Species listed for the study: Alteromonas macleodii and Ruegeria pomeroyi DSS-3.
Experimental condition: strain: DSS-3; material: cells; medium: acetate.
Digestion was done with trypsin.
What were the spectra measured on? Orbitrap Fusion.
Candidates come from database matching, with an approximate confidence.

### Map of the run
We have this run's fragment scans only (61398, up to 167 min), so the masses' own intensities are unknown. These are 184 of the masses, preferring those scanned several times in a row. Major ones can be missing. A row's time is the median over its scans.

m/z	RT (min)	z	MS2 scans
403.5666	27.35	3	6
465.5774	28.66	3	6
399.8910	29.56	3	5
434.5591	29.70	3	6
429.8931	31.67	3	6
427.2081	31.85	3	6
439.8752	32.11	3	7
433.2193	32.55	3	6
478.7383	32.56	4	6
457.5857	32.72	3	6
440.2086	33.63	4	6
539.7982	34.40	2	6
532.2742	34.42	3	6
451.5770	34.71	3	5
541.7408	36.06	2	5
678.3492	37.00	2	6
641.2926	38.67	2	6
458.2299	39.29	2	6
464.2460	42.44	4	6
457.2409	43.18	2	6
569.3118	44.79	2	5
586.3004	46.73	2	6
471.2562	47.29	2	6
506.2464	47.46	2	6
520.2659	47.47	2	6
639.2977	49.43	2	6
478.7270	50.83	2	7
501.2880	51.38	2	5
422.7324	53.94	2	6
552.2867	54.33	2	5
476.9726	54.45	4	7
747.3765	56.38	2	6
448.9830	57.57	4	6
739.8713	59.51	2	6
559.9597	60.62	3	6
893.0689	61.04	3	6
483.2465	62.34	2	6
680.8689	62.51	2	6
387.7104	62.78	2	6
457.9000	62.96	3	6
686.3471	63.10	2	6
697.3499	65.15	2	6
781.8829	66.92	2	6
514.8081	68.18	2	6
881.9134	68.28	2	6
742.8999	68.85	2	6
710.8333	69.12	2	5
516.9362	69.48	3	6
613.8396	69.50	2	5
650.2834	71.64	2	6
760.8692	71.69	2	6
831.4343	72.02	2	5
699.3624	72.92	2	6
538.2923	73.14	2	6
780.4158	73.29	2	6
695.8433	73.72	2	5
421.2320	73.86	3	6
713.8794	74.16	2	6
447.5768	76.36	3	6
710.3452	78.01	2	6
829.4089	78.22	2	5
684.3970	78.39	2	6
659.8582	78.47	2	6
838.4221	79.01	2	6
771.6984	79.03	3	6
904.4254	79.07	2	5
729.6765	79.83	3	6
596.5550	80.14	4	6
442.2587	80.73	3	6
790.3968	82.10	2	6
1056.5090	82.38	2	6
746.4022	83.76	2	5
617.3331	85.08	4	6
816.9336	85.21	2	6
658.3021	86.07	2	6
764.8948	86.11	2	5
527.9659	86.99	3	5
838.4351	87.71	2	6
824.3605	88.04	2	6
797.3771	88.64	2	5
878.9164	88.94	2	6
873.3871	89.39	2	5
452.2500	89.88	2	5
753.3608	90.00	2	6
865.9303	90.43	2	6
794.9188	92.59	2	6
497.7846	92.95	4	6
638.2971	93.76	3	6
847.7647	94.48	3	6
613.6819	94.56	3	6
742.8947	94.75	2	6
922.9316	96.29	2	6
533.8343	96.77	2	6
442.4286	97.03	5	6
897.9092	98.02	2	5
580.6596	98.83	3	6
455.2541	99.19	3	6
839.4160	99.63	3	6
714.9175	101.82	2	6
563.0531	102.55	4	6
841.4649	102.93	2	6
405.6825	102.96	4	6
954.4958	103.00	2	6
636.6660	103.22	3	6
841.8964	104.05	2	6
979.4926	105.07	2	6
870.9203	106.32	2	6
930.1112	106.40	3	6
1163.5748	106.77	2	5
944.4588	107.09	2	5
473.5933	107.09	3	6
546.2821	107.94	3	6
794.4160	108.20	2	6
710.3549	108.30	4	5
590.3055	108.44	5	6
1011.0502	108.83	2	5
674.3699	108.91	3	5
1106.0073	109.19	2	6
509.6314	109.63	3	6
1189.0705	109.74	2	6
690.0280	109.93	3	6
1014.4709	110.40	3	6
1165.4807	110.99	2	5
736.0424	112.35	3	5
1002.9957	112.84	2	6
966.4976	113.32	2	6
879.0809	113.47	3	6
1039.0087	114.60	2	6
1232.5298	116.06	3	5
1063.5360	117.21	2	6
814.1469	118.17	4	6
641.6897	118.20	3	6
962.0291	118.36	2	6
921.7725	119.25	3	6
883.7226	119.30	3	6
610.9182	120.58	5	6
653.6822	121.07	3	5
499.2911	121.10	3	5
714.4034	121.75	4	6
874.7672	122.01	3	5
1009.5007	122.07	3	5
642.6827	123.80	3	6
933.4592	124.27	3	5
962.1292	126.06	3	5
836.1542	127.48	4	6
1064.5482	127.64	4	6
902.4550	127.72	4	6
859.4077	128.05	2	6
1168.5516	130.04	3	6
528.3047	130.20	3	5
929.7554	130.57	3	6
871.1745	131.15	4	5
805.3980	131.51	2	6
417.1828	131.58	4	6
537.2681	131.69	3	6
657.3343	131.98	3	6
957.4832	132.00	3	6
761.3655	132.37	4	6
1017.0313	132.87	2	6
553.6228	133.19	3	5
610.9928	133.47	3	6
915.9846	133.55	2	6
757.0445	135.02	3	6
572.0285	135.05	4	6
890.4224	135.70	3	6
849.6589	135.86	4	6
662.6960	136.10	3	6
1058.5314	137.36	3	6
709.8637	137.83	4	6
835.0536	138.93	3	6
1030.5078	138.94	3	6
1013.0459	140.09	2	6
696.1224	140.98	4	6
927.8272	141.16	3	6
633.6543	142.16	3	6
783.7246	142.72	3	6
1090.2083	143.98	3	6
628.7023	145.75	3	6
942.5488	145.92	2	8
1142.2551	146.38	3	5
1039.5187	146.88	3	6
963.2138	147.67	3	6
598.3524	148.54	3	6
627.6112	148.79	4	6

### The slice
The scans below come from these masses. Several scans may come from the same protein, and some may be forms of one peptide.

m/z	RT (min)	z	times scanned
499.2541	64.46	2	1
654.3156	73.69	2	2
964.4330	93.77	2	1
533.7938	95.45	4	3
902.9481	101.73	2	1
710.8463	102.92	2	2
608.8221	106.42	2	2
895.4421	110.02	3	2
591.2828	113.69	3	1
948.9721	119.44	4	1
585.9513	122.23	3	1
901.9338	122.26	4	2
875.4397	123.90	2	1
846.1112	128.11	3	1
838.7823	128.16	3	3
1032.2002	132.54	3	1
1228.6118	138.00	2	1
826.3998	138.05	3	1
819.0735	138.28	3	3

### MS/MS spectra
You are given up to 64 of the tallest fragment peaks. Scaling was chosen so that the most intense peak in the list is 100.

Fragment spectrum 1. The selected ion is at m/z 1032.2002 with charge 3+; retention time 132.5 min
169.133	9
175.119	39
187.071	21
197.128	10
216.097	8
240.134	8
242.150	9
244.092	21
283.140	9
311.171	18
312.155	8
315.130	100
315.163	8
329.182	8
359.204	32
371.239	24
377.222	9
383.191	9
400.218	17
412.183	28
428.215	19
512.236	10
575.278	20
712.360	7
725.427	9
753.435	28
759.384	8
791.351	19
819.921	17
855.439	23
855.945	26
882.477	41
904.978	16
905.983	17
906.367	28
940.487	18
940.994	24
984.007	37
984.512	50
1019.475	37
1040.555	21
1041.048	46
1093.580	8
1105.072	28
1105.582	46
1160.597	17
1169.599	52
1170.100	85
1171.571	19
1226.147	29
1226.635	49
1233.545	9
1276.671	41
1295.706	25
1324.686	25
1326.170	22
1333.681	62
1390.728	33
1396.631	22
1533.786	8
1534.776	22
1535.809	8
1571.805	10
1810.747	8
Assigned peaks: no ion series assigned
Ranking: unknown

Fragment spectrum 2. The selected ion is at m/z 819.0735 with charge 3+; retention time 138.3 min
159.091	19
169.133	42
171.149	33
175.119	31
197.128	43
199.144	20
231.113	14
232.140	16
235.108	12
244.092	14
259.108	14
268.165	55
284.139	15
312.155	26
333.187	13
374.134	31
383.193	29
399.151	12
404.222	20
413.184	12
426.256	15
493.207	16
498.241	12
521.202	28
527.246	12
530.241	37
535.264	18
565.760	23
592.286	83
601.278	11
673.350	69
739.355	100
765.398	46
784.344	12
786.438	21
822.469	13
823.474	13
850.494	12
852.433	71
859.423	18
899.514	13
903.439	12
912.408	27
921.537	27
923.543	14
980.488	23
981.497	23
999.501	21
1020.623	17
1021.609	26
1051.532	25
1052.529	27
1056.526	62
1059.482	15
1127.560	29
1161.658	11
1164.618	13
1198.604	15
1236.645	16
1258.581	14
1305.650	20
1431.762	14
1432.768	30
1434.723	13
Assigned peaks: 175.119 y1+, 232.140 y2+, 333.187 y3+, 404.222 y4+, 535.264 y5+, 592.286 y6+, 739.355 y7+, 852.433 y8+, 999.501 y9+, 1056.526 y10+, 1127.560 y11+, 1198.604 y12+, 199.144 b2+, 981.497 y9-H2O+, 171.149 a2+, 244.092 int(AGD), 312.155 int(PVD), 383.193 int(PVDA)
Ranking:
#1 VVPVDATGAGDQFAAGFLFGMATGR [confident, 99%]
Likely co-fragmented peptide: VPGIDALIAAVPVALAQSPGLAHDR (3+, m/z 817.79): 197.128 b2+, 498.241 y4+, 765.398 y7+, 921.537 b10+, 980.488 y9+, 1051.532 y10+, 1431.762 y14+

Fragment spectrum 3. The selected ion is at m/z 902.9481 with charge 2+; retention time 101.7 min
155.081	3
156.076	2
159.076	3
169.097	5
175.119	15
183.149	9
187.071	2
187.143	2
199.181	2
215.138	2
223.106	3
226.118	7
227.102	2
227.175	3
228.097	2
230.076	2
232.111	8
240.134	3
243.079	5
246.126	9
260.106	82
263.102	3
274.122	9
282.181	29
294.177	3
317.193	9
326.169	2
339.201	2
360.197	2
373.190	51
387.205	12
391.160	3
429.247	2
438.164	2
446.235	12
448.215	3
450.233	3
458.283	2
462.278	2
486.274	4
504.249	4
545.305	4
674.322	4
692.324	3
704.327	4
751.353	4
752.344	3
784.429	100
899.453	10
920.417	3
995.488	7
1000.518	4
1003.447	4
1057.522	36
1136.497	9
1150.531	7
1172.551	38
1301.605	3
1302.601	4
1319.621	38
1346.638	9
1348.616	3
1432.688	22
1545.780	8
Assigned peaks: 175.119 y1+, 317.193 y3+, 446.235 y4+, 545.305 y5+, 784.429 y8+, 899.453 y9+, 450.233 y9++, 1057.522 y11+, 1172.551 y12+, 1319.621 y13+, 1545.780 y15+, 260.106 b2+, 373.190 b3+, 486.274 b4+, 1301.605 y13-H2O+, 1302.601 y13-NH3+, 1003.447 b9-H2O+, 232.111 a2+, 159.076 int(GT), 169.097 int(PA), 199.181 int(IL-CO), 227.175 int(IL), 240.134 int(PAA), 246.126 int(C[Carbamidomethyl]I-CO), 263.102 int(FD), 274.122 int(C[Carbamidomethyl]I), 339.201 int(PAAV), 387.205 int(C[Carbamidomethyl]IL)
Ranking:
#1 VC[Carbamidomethyl]ILFDGTDPAAVEAAR [confident, 99%]

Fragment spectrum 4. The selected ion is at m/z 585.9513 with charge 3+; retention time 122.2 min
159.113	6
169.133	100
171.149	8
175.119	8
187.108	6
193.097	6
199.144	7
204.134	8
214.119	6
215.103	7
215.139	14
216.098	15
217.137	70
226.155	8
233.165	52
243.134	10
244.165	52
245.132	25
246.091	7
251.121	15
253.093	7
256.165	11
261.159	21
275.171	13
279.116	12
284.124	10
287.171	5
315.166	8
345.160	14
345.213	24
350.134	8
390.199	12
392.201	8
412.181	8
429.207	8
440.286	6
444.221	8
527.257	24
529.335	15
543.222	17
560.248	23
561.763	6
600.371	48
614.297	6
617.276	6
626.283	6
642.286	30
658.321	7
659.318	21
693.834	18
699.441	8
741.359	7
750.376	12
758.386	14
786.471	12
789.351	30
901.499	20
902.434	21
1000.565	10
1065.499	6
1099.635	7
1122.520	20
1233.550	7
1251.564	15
Assigned peaks: 204.134 y2+, 275.171 y3+, 390.199 y4+, 527.257 y5+, 642.286 y6+, 789.351 y7+, 902.434 y8+, 1065.499 y9+, 1122.520 y10+, 561.763 y10++, 1251.564 y11+, 626.283 y11++, 245.132 b2+, 392.201 b3+, 187.108 y2-NH3+, 1233.550 y11-H2O+, 617.276 y11-H2O++, 217.137 a2+, 350.134 int(EGY)
Ranking:
#1 LMFLEGYLFDHDAGK [confident, 99%]
Likely co-fragmented peptide: SGAVNMVVVDSVAALTPK (3+, m/z 586.65): 216.098 b3+, 244.165 y2+, 315.166 b4+, 345.213 y3+, 429.207 b5+, 529.335 y5+, 560.248 b6+, 600.371 y6+, 659.318 b7+, 699.441 y7+, 758.386 b8+, 786.471 y8+, 901.499 y9+, 1000.565 y10+, 1099.635 y11+

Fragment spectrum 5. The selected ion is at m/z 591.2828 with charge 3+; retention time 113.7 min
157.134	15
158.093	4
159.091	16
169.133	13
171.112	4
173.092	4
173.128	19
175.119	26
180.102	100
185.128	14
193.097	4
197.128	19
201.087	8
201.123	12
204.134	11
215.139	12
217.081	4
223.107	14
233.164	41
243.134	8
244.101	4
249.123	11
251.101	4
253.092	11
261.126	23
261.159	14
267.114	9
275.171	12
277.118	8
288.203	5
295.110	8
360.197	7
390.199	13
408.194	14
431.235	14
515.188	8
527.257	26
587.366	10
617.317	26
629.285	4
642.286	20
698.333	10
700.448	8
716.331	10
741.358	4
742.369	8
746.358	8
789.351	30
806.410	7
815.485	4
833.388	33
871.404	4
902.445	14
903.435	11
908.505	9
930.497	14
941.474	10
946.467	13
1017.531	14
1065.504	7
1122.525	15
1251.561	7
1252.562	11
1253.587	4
Against scan 4, this peptide measures about 15.99 Da heavier. Recurring here: that scan's y4+, y5+, y6+, y7+, y8+, y9+, y10+ and y11+. Shifted by that mass: that scan's b2+ to 261.126, b3+ to 408.194.
Assigned peaks: 204.134 y2+, 275.171 y3+, 390.199 y4+, 527.257 y5+, 642.286 y6+, 789.351 y7+, 902.445 y8+, 1065.504 y9+, 1122.525 y10+, 1251.561 y11+, 261.126 b2+, 408.194 b3+, 197.128 b2-CH4SO+, 806.410 b7-CH4SO+, 515.188 int(FDHD), 1252.562 y11+ isotope
Ranking:
#1 LM[Oxidation]FLEGYLFDHDAGK [confident, 99%]

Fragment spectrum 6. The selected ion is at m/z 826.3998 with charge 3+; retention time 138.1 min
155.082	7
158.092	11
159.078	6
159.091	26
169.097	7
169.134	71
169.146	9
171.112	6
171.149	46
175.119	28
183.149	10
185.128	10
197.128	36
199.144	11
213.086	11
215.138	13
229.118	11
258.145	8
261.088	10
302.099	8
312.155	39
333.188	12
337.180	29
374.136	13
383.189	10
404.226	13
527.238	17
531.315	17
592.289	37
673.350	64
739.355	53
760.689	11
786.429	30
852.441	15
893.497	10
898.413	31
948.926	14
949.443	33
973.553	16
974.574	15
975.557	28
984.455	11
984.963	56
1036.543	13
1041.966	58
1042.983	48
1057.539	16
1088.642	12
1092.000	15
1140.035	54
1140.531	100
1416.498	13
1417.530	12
Against scan 2, the neutral mass is about 21.98 Da heavier. Recurring here: scan 2's b2+, y1+, y3+, y4+, y6+, y7+ and y8+.
Assigned peaks: 175.119 y1+, 333.188 y3+, 404.226 y4+, 592.289 y6+, 739.355 y7+, 852.441 y8+, 898.413 y18++, 948.926 y19++, 984.455 y20++, 1041.966 y21++, 1140.035 y23++, 199.144 b2+, 158.092 y1-NH3+, 171.149 a2+, 312.155 int(PVD), 383.189 int(PVDA), 1140.531 y23++ isotope
Ranking:
#1 VVPVDATGAGDQFAAGFLFGMATGR + a sodium ion in place of a proton (+21.982 Da) (site open) [fairly confident, 90%]

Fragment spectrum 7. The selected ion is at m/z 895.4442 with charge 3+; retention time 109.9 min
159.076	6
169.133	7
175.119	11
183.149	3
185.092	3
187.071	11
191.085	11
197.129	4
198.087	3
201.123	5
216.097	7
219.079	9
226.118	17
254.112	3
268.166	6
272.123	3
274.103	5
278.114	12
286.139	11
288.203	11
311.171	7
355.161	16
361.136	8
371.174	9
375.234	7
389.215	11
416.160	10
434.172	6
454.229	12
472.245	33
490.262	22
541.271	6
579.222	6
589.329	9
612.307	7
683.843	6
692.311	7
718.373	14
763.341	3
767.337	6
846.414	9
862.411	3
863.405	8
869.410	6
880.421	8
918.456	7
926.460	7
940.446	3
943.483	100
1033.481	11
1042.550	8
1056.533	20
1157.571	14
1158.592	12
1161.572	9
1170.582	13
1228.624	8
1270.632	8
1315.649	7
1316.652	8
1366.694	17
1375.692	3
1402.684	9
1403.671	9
Assigned peaks: 389.215 y4+, 490.262 y5+, 589.329 y6+, 718.373 y7+, 943.483 y9+, 472.245 y9++, 1042.550 y10+, 1157.571 y11+, 1228.624 y12+, 1315.649 y13+, 1402.684 y14+, 219.079 b2+, 434.172 b4+, 767.337 b7+, 880.421 b8+, 201.123 y2-NH3+, 926.460 y9-NH3+, 416.160 b4-H2O+, 579.222 b5-H2O+, 692.311 b6-H2O+, 862.411 b8-H2O+, 863.405 b8-NH3+, 191.085 a2+, 159.076 int(SA), 169.133 int(VP-CO), 187.071 int(AD), 197.129 int(VP), 198.087 int(NT-H2O), 216.097 int(NT), 226.118 int(PQ), 274.103 int(SAD), 286.139 int(ADV), 355.161 int(PQE), 361.136 int(SSAD), 454.229 int(VPQE), 1316.652 y13+ isotope
Ranking:
#1 SMNTYLGISTTLSSADVPQEVTGNAK [confident, 99%]
Likely co-fragmented peptide: GGYFPVNPIDEAQDLR (2+, m/z 895.94): 175.119 y1+, 278.114 b3+, 288.203 y2+, 1056.533 y9+, 1170.582 y10+, 1366.694 y12+

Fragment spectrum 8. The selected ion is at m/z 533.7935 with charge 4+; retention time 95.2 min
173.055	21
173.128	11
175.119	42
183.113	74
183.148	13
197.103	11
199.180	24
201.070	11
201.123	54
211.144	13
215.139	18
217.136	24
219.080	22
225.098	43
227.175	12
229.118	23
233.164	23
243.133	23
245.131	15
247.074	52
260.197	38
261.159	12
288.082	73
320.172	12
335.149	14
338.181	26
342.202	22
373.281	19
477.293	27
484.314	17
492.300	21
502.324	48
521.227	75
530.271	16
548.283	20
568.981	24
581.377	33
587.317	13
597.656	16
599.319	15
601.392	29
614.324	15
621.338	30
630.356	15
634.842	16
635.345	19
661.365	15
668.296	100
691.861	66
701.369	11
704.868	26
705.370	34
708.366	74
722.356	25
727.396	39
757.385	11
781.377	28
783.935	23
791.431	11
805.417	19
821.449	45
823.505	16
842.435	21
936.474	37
Assigned peaks: 260.197 y2+, 373.281 y3+, 502.324 y4+, 601.392 y5+, 727.396 y13++, 783.935 y14++, 597.656 y16+++, 635.345 y17+++, 229.118 b2+, 342.202 b3+, 484.314 y4-H2O+, 548.283 b5-H2O+, 661.365 b6-H2O+, 599.319 b11-H2O++, 634.842 b12-H2O++, 691.861 b13-H2O++, 757.385 b14-H2O++, 201.123 a2+, 320.172 int(ISH-H2O), 338.181 int(ISH)
Ranking:
#1 EVISHIGPRPEANMVELLK [fairly confident, 90%]
Likely co-fragmented peptide: MDLSEAVFR (2+, m/z 534.26): 175.119 y1+, 247.074 b2+, 621.338 y5+, 708.366 y6+, 821.449 y7+, 936.474 y8+

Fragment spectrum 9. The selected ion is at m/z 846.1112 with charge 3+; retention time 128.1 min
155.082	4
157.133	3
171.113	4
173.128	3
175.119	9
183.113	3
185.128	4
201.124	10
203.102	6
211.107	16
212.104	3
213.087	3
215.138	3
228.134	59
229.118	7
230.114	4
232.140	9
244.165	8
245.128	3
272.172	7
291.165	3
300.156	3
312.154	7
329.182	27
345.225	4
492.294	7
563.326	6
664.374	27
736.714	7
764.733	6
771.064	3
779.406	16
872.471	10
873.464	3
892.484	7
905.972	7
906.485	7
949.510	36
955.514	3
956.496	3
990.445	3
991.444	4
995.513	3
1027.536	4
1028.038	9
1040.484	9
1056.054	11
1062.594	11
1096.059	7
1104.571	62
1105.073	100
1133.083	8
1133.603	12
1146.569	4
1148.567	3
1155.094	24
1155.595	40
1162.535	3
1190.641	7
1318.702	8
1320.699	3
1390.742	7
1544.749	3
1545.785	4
Assigned peaks: no ion series assigned
Ranking: not identified

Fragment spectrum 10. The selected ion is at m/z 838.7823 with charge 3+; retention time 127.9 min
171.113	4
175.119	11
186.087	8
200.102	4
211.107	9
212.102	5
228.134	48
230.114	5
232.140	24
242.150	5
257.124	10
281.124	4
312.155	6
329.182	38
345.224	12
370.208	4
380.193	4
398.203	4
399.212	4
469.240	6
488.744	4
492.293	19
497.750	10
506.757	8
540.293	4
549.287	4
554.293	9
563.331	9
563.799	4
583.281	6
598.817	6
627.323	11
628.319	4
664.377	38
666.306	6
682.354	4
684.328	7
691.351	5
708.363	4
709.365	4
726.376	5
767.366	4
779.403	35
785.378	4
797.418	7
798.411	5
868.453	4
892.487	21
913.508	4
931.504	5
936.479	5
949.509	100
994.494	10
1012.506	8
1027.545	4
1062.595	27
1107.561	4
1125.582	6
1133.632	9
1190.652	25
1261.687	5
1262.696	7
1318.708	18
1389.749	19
Assigned peaks: 175.119 y1+, 232.140 y2+, 345.224 y3+, 492.293 y4+, 563.331 y5+, 664.377 y6+, 779.403 y7+, 892.487 y8+, 949.509 y9+, 1062.595 y10+, 1133.632 y11+, 1190.652 y12+, 1261.687 y13+, 1318.708 y14+, 1389.749 y15+, 228.134 b2+, 329.182 b3+, 726.376 b8+, 797.418 b9+, 1012.506 b11+, 1125.582 b12+, 931.504 y9-H2O+, 211.107 b2-NH3+, 312.155 b3-NH3+, 708.363 b8-H2O+, 994.494 b11-H2O+, 171.113 int(VA), 186.087 int(AN), 200.102 int(AGA), 212.102 int(PGG), 230.114 int(QT), 242.150 int(IAG), 257.124 int(AGAG), 398.203 int(PGGSV), 469.240 int(PGGSVA), 1262.696 y13+ isotope
Ranking:
#1 VQTPGGSVANTIAGAGALGLDTAFIGR [confident, 99%]

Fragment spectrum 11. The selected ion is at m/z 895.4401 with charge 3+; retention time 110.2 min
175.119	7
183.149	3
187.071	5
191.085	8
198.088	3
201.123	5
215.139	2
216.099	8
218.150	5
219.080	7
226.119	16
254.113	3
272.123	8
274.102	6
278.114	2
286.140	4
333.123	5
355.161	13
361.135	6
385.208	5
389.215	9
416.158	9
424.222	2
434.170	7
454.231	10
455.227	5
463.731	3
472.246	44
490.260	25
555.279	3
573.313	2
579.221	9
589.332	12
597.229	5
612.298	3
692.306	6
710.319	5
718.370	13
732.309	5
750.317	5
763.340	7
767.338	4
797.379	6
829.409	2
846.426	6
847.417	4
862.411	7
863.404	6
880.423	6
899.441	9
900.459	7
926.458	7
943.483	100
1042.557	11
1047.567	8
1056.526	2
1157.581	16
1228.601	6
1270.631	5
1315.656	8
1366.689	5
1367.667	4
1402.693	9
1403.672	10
The same precursor as scan 7 and at about the same time. Recurring here: scan 7's y6+, y7+, y9+, y9++, y10+, y11+, y13+ and y14+.
Assigned peaks: 218.150 y2+, 389.215 y4+, 490.260 y5+, 589.332 y6+, 718.370 y7+, 846.426 y8+, 943.483 y9+, 472.246 y9++, 1042.557 y10+, 1157.581 y11+, 1315.656 y13+, 1402.693 y14+, 219.080 b2+, 333.123 b3+, 434.170 b4+, 597.229 b5+, 710.319 b6+, 767.338 b7+, 880.423 b8+, 201.123 y2-NH3+, 829.409 y8-NH3+, 926.458 y9-NH3+, 463.731 y9-NH3++, 416.158 b4-H2O+, 579.221 b5-H2O+, 692.306 b6-H2O+, 750.317 b7-NH3+, 862.411 b8-H2O+, 863.404 b8-NH3+, 191.085 a2+, 187.071 int(AD), 198.088 int(NT-H2O), 215.139 int(TL), 216.099 int(NT), 226.119 int(PQ), 274.102 int(SAD), 286.140 int(ADV), 355.161 int(PQE), 361.135 int(SSAD), 454.231 int(VPQE), 555.279 int(PQEVT), 612.298 int(PQEVTG)
Ranking:
#1 SMNTYLGISTTLSSADVPQEVTGNAK [confident, 99%]

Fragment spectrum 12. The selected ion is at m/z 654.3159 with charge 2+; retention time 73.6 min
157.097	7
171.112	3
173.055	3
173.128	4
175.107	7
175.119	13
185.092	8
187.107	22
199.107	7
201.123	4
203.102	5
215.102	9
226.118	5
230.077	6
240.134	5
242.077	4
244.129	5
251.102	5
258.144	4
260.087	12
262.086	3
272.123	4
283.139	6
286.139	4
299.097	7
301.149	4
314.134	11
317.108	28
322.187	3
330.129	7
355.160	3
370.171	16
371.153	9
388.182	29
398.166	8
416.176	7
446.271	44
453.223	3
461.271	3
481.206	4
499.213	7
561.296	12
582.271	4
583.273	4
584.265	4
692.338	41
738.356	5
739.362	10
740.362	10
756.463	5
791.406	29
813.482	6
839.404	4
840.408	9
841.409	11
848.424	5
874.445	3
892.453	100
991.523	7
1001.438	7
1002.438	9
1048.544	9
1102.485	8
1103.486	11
Assigned peaks: 175.119 y1+, 446.271 y4+, 561.296 y5+, 692.338 y6+, 791.406 y7+, 892.453 y8+, 991.523 y9+, 1048.544 y10+, 260.087 b3+, 317.108 b4+, 416.176 b5+, 874.445 y8-H2O+, 242.077 b3-H2O+, 299.097 b4-H2O+, 398.166 b5-H2O+, 499.213 b6-H2O+, 388.182 a5+, 157.097 int(GV), 173.055 int(GD), 173.128 int(VT-CO), 201.123 int(VT), 230.077 int(GDG), 240.134 int(GVT-H2O), 258.144 int(GVT), 272.123 int(DGV)
Ranking:
#1 SGDGVTVMDGTLR [confident, 99%]

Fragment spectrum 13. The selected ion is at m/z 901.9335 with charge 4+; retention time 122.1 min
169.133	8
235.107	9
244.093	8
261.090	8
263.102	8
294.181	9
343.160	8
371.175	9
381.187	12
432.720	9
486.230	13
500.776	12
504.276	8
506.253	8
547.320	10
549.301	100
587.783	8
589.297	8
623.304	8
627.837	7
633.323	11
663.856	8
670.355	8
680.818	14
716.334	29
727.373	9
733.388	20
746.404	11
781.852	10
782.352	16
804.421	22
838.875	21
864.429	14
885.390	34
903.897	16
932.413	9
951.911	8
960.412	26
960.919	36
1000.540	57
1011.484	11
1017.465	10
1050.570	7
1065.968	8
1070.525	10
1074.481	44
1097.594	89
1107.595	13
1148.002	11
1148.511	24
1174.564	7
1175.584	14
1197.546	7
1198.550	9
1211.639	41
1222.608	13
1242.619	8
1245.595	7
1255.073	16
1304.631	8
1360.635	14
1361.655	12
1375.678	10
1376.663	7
Assigned peaks: 547.320 y5+, 733.388 y7+, 804.421 y8+, 1000.540 y10+, 500.776 y10++, 1097.594 y11+, 549.301 y11++, 1211.639 y12+, 486.230 b4+, 670.355 b6+, 727.373 b7+, 864.429 b8+, 432.720 b8++, 506.253 b9++, 1174.564 b10+, 587.783 b10++, 1245.595 b11+, 623.304 b11++, 1360.635 b12+, 680.818 b12++, 716.334 b13++, 781.852 b14++, 838.875 b15++, 960.412 b18++, 1074.481 b20++, 1148.002 b21++, 1197.546 b22++, 235.107 b4-NH3++, 951.911 b18-NH3++, 1065.968 b20-NH3++, 244.093 int(NE), 263.102 int(DF), 294.181 int(PPV), 343.160 int(GGID), 782.352 b14++ isotope, 960.919 b18++ isotope, 1148.511 b21++ isotope
Ranking:
#1 VRDDALGHFYADAMNEGGIDFVNPPVAGELATSR [confident, 99%]
Likely co-fragmented peptide: MEAGRPPLVVGFAAETNDVIENATAK (3+, m/z 900.79): 261.090 b2+, 504.276 y5+, 633.323 y6+, 746.404 y7+, 1050.570 b10+, 1107.595 b11+, 1175.584 y11+, 1304.631 y12+, 1375.678 y13+

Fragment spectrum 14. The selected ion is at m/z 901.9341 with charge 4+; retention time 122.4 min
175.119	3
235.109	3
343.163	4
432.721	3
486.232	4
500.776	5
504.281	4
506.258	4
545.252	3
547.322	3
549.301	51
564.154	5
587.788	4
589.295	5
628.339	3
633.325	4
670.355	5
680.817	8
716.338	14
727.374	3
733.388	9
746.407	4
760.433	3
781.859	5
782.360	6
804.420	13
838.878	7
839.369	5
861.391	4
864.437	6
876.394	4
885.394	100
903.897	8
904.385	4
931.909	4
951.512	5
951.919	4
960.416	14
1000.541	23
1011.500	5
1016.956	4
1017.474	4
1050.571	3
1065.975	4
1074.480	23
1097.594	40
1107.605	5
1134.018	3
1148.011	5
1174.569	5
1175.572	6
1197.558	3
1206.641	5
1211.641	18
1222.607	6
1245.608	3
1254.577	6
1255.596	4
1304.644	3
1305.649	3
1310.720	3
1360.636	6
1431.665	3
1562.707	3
The same precursor as scan 13 and at about the same time. Shared peaks include scan 13's y5+, y7+, y8+, y10+, y10++, y11+, y11++ and y12+.
Assigned peaks: 175.119 y1+, 547.322 y5+, 733.388 y7+, 804.420 y8+, 1000.541 y10+, 500.776 y10++, 1097.594 y11+, 549.301 y11++, 1211.641 y12+, 1310.720 y13+, 486.232 b4+, 670.355 b6+, 727.374 b7+, 864.437 b8+, 432.721 b8++, 1011.500 b9+, 506.258 b9++, 1174.569 b10+, 587.788 b10++, 1245.608 b11+, 1360.636 b12+, 680.817 b12++, 1431.665 b13+, 716.338 b13++, 1562.707 b14+, 781.859 b14++, 838.878 b15++, 931.909 b17++, 960.416 b18++, 1016.956 b19++, 1074.480 b20++, 1148.011 b21++, 1197.558 b22++, 1254.577 b23++, 235.109 b4-NH3++, 951.919 b18-NH3++, 1065.975 b20-NH3++, 343.163 int(GGID), 782.360 b14++ isotope, 1175.572 b10+ isotope
Ranking:
#1 VRDDALGHFYADAMNEGGIDFVNPPVAGELATSR [confident, 99%]
Likely co-fragmented peptide: MEAGRPPLVVGFAAETNDVIENATAK (3+, m/z 900.79): 504.281 y5+, 545.252 b5+, 633.325 y6+, 746.407 y7+, 951.512 b9+, 1107.605 b11+, 1304.644 y12+

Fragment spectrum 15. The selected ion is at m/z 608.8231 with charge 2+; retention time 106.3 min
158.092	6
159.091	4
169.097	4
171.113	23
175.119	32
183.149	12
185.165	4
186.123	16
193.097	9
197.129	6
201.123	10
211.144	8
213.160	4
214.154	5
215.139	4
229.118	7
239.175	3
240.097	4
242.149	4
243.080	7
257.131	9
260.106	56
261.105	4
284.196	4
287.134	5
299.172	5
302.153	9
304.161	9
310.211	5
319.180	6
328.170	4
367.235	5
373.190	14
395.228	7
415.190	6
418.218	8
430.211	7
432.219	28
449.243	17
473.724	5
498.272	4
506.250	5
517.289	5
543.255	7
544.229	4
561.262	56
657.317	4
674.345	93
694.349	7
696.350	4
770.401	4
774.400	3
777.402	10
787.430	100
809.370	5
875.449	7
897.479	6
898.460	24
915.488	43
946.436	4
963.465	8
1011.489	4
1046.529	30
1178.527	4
Assigned peaks: 175.119 y1+, 304.161 y2+, 432.219 y3+, 561.262 y4+, 674.345 y5+, 787.430 y6+, 915.488 y7+, 1046.529 y8+, 171.113 b2+, 302.153 b3+, 430.211 b4+, 158.092 y1-NH3+, 287.134 y2-NH3+, 415.190 y3-NH3+, 543.255 y4-H2O+, 657.317 y5-NH3+, 770.401 y6-NH3+, 897.479 y7-H2O+, 898.460 y7-NH3+, 449.243 y7-H2O++, 214.154 int(QL-CO), 242.149 int(QL), 260.106 int(MQ), 373.190 int(IMQ)
Ranking:
#1 GIMQLIEQER [confident, 99%]
Likely co-fragmented peptide: NVFGHTVQLDPMKGEPYVWGR (4+, m/z 608.31): 418.218 y3+, 517.289 y4+, 777.402 y6+, 963.465 y8+

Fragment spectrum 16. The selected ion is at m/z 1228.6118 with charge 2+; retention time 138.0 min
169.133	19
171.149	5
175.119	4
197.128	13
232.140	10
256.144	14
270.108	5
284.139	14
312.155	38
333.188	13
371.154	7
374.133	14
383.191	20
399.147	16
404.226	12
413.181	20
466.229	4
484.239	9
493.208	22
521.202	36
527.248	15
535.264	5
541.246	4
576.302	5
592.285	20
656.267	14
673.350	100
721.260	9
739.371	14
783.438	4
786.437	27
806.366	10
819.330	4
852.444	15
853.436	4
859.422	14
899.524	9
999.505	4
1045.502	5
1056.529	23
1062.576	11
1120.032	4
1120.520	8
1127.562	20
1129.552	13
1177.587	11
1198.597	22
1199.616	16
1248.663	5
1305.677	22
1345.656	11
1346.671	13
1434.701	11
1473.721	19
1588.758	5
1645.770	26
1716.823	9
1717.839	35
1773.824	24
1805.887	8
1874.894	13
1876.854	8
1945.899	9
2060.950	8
Assigned peaks: 175.119 y1+, 232.140 y2+, 333.188 y3+, 404.226 y4+, 535.264 y5+, 592.285 y6+, 852.444 y8+, 999.505 y9+, 1056.529 y10+, 1127.562 y11+, 1198.597 y12+, 1345.656 y13+, 673.350 y13++, 1473.721 y14+, 1588.758 y15+, 1645.770 y16+, 1716.823 y17+, 1773.824 y18+, 1874.894 y19+, 1945.899 y20+, 2060.950 y21+, 1120.032 y23-H2O++, 1120.520 y23-NH3++, 171.149 a2+, 169.133 int(VP-CO), 197.128 int(VP), 312.155 int(PVD), 383.191 int(PVDA), 484.239 int(PVDAT), 1346.671 y13+ isotope, 1717.839 y17+ isotope
Ranking:
#1 VVPVDATGAGDQFAAGFLFGMATGR isolated at M+1 [confident, 99%]

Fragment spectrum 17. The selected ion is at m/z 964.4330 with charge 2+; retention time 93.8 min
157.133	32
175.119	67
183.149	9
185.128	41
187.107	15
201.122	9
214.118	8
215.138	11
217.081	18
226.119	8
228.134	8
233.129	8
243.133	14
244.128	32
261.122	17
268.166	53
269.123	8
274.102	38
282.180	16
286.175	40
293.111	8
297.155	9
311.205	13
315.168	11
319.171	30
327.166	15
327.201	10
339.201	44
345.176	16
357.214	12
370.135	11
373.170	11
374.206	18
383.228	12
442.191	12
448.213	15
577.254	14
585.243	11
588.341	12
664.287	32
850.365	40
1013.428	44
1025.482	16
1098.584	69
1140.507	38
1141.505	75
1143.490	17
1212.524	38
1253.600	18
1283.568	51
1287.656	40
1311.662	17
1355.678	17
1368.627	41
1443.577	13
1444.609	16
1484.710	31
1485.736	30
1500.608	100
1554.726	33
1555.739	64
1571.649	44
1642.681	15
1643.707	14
Assigned peaks: 175.119 y1+, 319.171 y3+, 448.213 y4+, 577.254 y5+, 664.287 y6+, 850.365 y7+, 1013.428 y8+, 1212.524 y10+, 1283.568 y11+, 1443.577 y12+, 1500.608 y13+, 1571.649 y14+, 1642.681 y15+, 185.128 b2+, 286.175 b3+, 357.214 b4+, 268.166 b3-H2O+, 339.201 b4-H2O+, 157.133 a2+, 215.138 int(LT), 217.081 int(SE), 226.119 int(TAA-H2O), 244.128 int(TAA), 274.102 int(ESG)
Ranking:
#1 ALTAAGC[Carbamidomethyl]AAQYWSEESGR [confident, 99%]

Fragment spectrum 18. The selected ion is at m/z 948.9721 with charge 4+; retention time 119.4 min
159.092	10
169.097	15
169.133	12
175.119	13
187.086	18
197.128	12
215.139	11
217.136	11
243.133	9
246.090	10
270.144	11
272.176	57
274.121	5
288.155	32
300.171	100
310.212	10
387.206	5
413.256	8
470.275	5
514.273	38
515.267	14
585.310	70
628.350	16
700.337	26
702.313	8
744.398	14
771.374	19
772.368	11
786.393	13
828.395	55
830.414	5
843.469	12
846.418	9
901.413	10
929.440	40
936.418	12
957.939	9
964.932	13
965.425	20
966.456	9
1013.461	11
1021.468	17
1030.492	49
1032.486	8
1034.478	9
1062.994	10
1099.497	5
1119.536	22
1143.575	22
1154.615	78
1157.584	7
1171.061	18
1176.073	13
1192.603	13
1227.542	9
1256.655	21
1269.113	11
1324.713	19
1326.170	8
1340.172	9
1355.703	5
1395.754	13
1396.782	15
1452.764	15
Assigned peaks: 175.119 y1+, 514.273 y5+, 585.310 y6+, 700.337 y7+, 771.374 y8+, 828.395 y9+, 929.440 y10+, 1030.492 y11+, 1143.575 y12+, 1256.655 y13+, 1340.172 y28++, 300.171 b2+, 413.256 b3+, 470.275 b4+, 1171.061 b23++, 1269.113 b25++, 846.418 b25+++, 1013.461 y11-NH3+, 272.176 a2+, 169.097 int(AP), 169.133 int(PV-CO), 197.128 int(PV), 215.139 int(LT), 310.212 int(PVL), 159.092 imm. W
Ranking:
#1 LWLGPDDGFLPHGLAGGAHDADQPVLLTTGADAPNGAR [fairly confident, 90%]

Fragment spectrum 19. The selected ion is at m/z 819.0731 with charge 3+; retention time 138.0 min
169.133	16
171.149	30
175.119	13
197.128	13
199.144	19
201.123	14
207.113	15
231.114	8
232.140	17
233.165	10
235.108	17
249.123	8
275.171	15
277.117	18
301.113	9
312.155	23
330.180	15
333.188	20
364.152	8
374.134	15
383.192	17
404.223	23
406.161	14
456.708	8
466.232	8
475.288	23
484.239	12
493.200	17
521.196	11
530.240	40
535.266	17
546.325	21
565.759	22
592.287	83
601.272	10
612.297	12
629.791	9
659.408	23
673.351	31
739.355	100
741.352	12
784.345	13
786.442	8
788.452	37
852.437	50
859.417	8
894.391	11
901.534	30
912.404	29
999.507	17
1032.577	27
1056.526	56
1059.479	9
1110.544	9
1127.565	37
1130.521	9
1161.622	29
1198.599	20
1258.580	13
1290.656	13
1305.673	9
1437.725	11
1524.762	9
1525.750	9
Same precursor as scan 2 and at about the same time. The peaks in common include scan 2's y5+, y6+, y7+, y8+, y9+, y10+, y11+ and y12+.
Assigned peaks: 175.119 y1+, 232.140 y2+, 333.188 y3+, 404.223 y4+, 535.266 y5+, 592.287 y6+, 739.355 y7+, 852.437 y8+, 999.507 y9+, 1056.526 y10+, 1127.565 y11+, 1198.599 y12+, 199.144 b2+, 1110.544 b12+, 171.149 a2+, 169.133 int(VP-CO), 197.128 int(VP), 301.113 int(GDQ), 312.155 int(PVD), 383.192 int(PVDA), 484.239 int(PVDAT)
Ranking:
#1 VVPVDATGAGDQFAAGFLFGMATGR [confident, 99%]
Likely co-fragmented peptide: ISFEEMLELASLGAK (2+, m/z 819.43): 201.123 b2+, 275.171 y3+, 475.288 y5+, 546.325 y6+, 659.408 y7+, 788.452 y8+, 901.534 y9+, 1032.577 y10+, 1161.622 y11+, 1290.656 y12+, 1437.725 y13+, 1524.762 y14+

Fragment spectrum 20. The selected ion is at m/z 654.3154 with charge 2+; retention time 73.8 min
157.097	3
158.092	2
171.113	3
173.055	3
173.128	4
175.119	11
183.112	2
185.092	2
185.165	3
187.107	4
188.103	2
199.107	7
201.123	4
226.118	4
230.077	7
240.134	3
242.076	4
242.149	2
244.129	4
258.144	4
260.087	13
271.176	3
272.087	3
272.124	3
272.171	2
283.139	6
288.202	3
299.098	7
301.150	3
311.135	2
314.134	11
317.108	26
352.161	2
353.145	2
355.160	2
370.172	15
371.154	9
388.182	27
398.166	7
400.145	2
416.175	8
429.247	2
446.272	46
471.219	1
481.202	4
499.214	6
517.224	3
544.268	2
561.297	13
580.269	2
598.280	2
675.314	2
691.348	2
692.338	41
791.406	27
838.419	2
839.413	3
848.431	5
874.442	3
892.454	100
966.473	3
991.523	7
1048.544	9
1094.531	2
The same precursor as scan 12 and at about the same time. Recurring here: that scan's y1+, y4+, y5+, y6+, y7+, y8+, y9+ and y10+.
Assigned peaks: 175.119 y1+, 288.202 y2+, 446.272 y4+, 561.297 y5+, 692.338 y6+, 791.406 y7+, 892.454 y8+, 991.523 y9+, 1048.544 y10+, 260.087 b3+, 317.108 b4+, 416.175 b5+, 517.224 b6+, 158.092 y1-NH3+, 271.176 y2-NH3+, 429.247 y4-NH3+, 544.268 y5-NH3+, 675.314 y6-NH3+, 874.442 y8-H2O+, 242.076 b3-H2O+, 299.098 b4-H2O+, 398.166 b5-H2O+, 499.214 b6-H2O+, 598.280 b7-H2O+, 388.182 a5+, 157.097 int(GV), 173.055 int(GD), 173.128 int(VT-CO), 183.112 int(VT-H2O), 201.123 int(VT), 230.077 int(GDG), 240.134 int(GVT-H2O), 258.144 int(GVT), 272.124 int(DGV)
Ranking:
#1 SGDGVTVMDGTLR [confident, 99%]

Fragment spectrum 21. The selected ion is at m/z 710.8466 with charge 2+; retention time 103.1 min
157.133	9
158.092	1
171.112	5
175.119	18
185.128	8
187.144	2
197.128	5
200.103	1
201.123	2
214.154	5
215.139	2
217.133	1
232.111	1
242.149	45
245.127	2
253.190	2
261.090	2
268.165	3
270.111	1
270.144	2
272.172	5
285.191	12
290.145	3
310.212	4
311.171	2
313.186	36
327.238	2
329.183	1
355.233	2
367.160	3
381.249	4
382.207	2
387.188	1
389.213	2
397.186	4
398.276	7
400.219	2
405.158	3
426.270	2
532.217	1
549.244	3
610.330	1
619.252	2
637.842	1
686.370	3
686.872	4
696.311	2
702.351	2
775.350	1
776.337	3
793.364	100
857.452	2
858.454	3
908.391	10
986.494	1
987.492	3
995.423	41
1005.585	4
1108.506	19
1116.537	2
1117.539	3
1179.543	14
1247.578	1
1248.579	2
Assigned peaks: 175.119 y1+, 290.145 y2+, 389.213 y3+, 549.244 y4+, 696.311 y5+, 793.364 y6+, 397.186 y6++, 908.391 y7+, 995.423 y8+, 1108.506 y9+, 1179.543 y10+, 242.149 b3+, 313.186 b4+, 426.270 b5+, 158.092 y1-NH3+, 532.217 y4-NH3+, 775.350 y6-H2O+, 776.337 y6-NH3+, 214.154 a3+, 285.191 a4+, 398.276 a5+, 157.133 int(IA-CO), 171.112 int(GI), 185.128 int(IA), 201.123 int(IS), 217.133 int(PF-CO), 245.127 int(PF), 355.233 int(GIAI), 387.188 int(AISD), 405.158 int(PFC[Carbamidomethyl]), 619.252 int(PFC[Carbamidomethyl]VD)
Ranking:
#1 AGIAISDPFC[Carbamidomethyl]VDR [confident, 99%]

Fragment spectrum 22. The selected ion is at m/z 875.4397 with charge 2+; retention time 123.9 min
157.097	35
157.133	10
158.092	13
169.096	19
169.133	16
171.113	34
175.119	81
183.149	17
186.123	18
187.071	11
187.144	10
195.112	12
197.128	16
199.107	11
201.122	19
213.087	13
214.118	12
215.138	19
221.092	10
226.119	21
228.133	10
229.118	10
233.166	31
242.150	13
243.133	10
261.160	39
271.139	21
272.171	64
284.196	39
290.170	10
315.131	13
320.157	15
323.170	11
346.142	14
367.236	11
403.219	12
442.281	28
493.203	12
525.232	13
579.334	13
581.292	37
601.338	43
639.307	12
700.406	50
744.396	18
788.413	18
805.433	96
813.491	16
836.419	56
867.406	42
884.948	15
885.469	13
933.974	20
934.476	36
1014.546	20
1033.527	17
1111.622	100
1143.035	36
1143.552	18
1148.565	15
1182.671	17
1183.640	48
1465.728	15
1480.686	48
Assigned peaks: no ion series assigned
Ranking: no confident match

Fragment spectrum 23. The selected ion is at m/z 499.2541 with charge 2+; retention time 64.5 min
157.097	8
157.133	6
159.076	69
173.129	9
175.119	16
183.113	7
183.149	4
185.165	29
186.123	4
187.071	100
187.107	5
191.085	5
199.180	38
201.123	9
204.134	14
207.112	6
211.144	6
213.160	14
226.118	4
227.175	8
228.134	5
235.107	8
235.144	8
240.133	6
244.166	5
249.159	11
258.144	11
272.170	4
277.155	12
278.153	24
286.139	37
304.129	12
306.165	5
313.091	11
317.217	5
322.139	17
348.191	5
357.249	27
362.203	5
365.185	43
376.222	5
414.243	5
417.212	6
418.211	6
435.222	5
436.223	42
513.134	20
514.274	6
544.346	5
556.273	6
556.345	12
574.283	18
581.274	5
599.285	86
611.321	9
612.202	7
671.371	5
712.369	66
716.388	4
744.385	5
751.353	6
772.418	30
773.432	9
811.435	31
Assigned peaks: 278.153 y2+, 365.185 y3+, 436.223 y4+, 599.285 y5+, 712.369 y6+, 811.435 y7+, 187.071 b2+, 286.139 b3+, 418.211 y4-H2O+, 581.274 y5-H2O+, 159.076 a2+, 258.144 a3+, 185.165 int(VL-CO), 207.112 int(YA-CO), 213.160 int(VL), 235.107 int(YA), 249.159 int(LY-CO), 277.155 int(LY), 304.129 int(YAS-H2O), 322.139 int(YAS), 348.191 int(LYA), 376.222 int(VLY), 435.222 int(LYAS)
Ranking:
#1 GEVLYASMK [confident, 99%]

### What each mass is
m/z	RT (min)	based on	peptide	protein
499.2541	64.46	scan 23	GEVLYASMK	Kinase, pfkB family (Q5LMI1)
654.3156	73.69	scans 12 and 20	SGDGVTVMDGTLR	Kinase, pfkB family (Q5LMI1)
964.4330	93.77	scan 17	ALTAAGC[Carbamidomethyl]AAQYWSEESGR	DNA polymerase III, chi subunit, putative (Q5LQN6)
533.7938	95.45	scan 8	EVISHIGPRPEANMVELLK	Kinase, pfkB family (Q5LMI1)
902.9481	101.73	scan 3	VC[Carbamidomethyl]ILFDGTDPAAVEAAR	DNA polymerase III, chi subunit, putative (Q5LQN6)
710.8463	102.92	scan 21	AGIAISDPFC[Carbamidomethyl]VDR	Kinase, pfkB family (Q5LMI1)
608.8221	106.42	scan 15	GIMQLIEQER	Kinase, pfkB family (Q5LMI1)
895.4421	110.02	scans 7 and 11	SMNTYLGISTTLSSADVPQEVTGNAK	Kinase, pfkB family (Q5LMI1)
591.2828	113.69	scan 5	LM[Oxidation]FLEGYLFDHDAGK	Kinase, pfkB family (Q5LMI1)
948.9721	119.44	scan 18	LWLGPDDGFLPHGLAGGAHDADQPVLLTTGADAPNGAR	DNA polymerase III, chi subunit, putative (Q5LQN6)
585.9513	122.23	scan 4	LMFLEGYLFDHDAGK	Kinase, pfkB family (Q5LMI1)
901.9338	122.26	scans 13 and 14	VRDDALGHFYADAMNEGGIDFVNPPVAGELATSR	Kinase, pfkB family (Q5LMI1)
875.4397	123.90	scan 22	unknown	-
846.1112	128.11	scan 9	unknown	-
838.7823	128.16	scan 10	VQTPGGSVANTIAGAGALGLDTAFIGR	Kinase, pfkB family (Q5LMI1)
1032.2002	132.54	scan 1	unknown	-
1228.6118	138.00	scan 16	VVPVDATGAGDQFAAGFLFGMATGR isolated at M+1	Kinase, pfkB family (Q5LMI1)
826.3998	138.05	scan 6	VVPVDATGAGDQFAAGFLFGMATGR and a sodium ion in place of a proton (+21.982 Da), position not fixed by the fragments	Kinase, pfkB family (Q5LMI1)
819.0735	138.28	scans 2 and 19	VVPVDATGAGDQFAAGFLFGMATGR	Kinase, pfkB family (Q5LMI1)

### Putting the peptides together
- Scans 2, 4, 5, 6, 7, 8, 10, 11, 12, 13, 14, 15, 16, 19, 20, 21 and 23: 10 peptides of Kinase, pfkB family (SPO3582, Q5LMI1). These scans cover residues 33-51, 54-114, 126-166, 183-195, 246-258, 266-290 and 305-323 of its 328 residues.
- Scans 3, 17 and 18: 3 peptides of DNA polymerase III, chi subunit, putative (SPO2452, Q5LQN6). These scans cover residues 49-86, 107-123 and 128-145 of its 154 residues.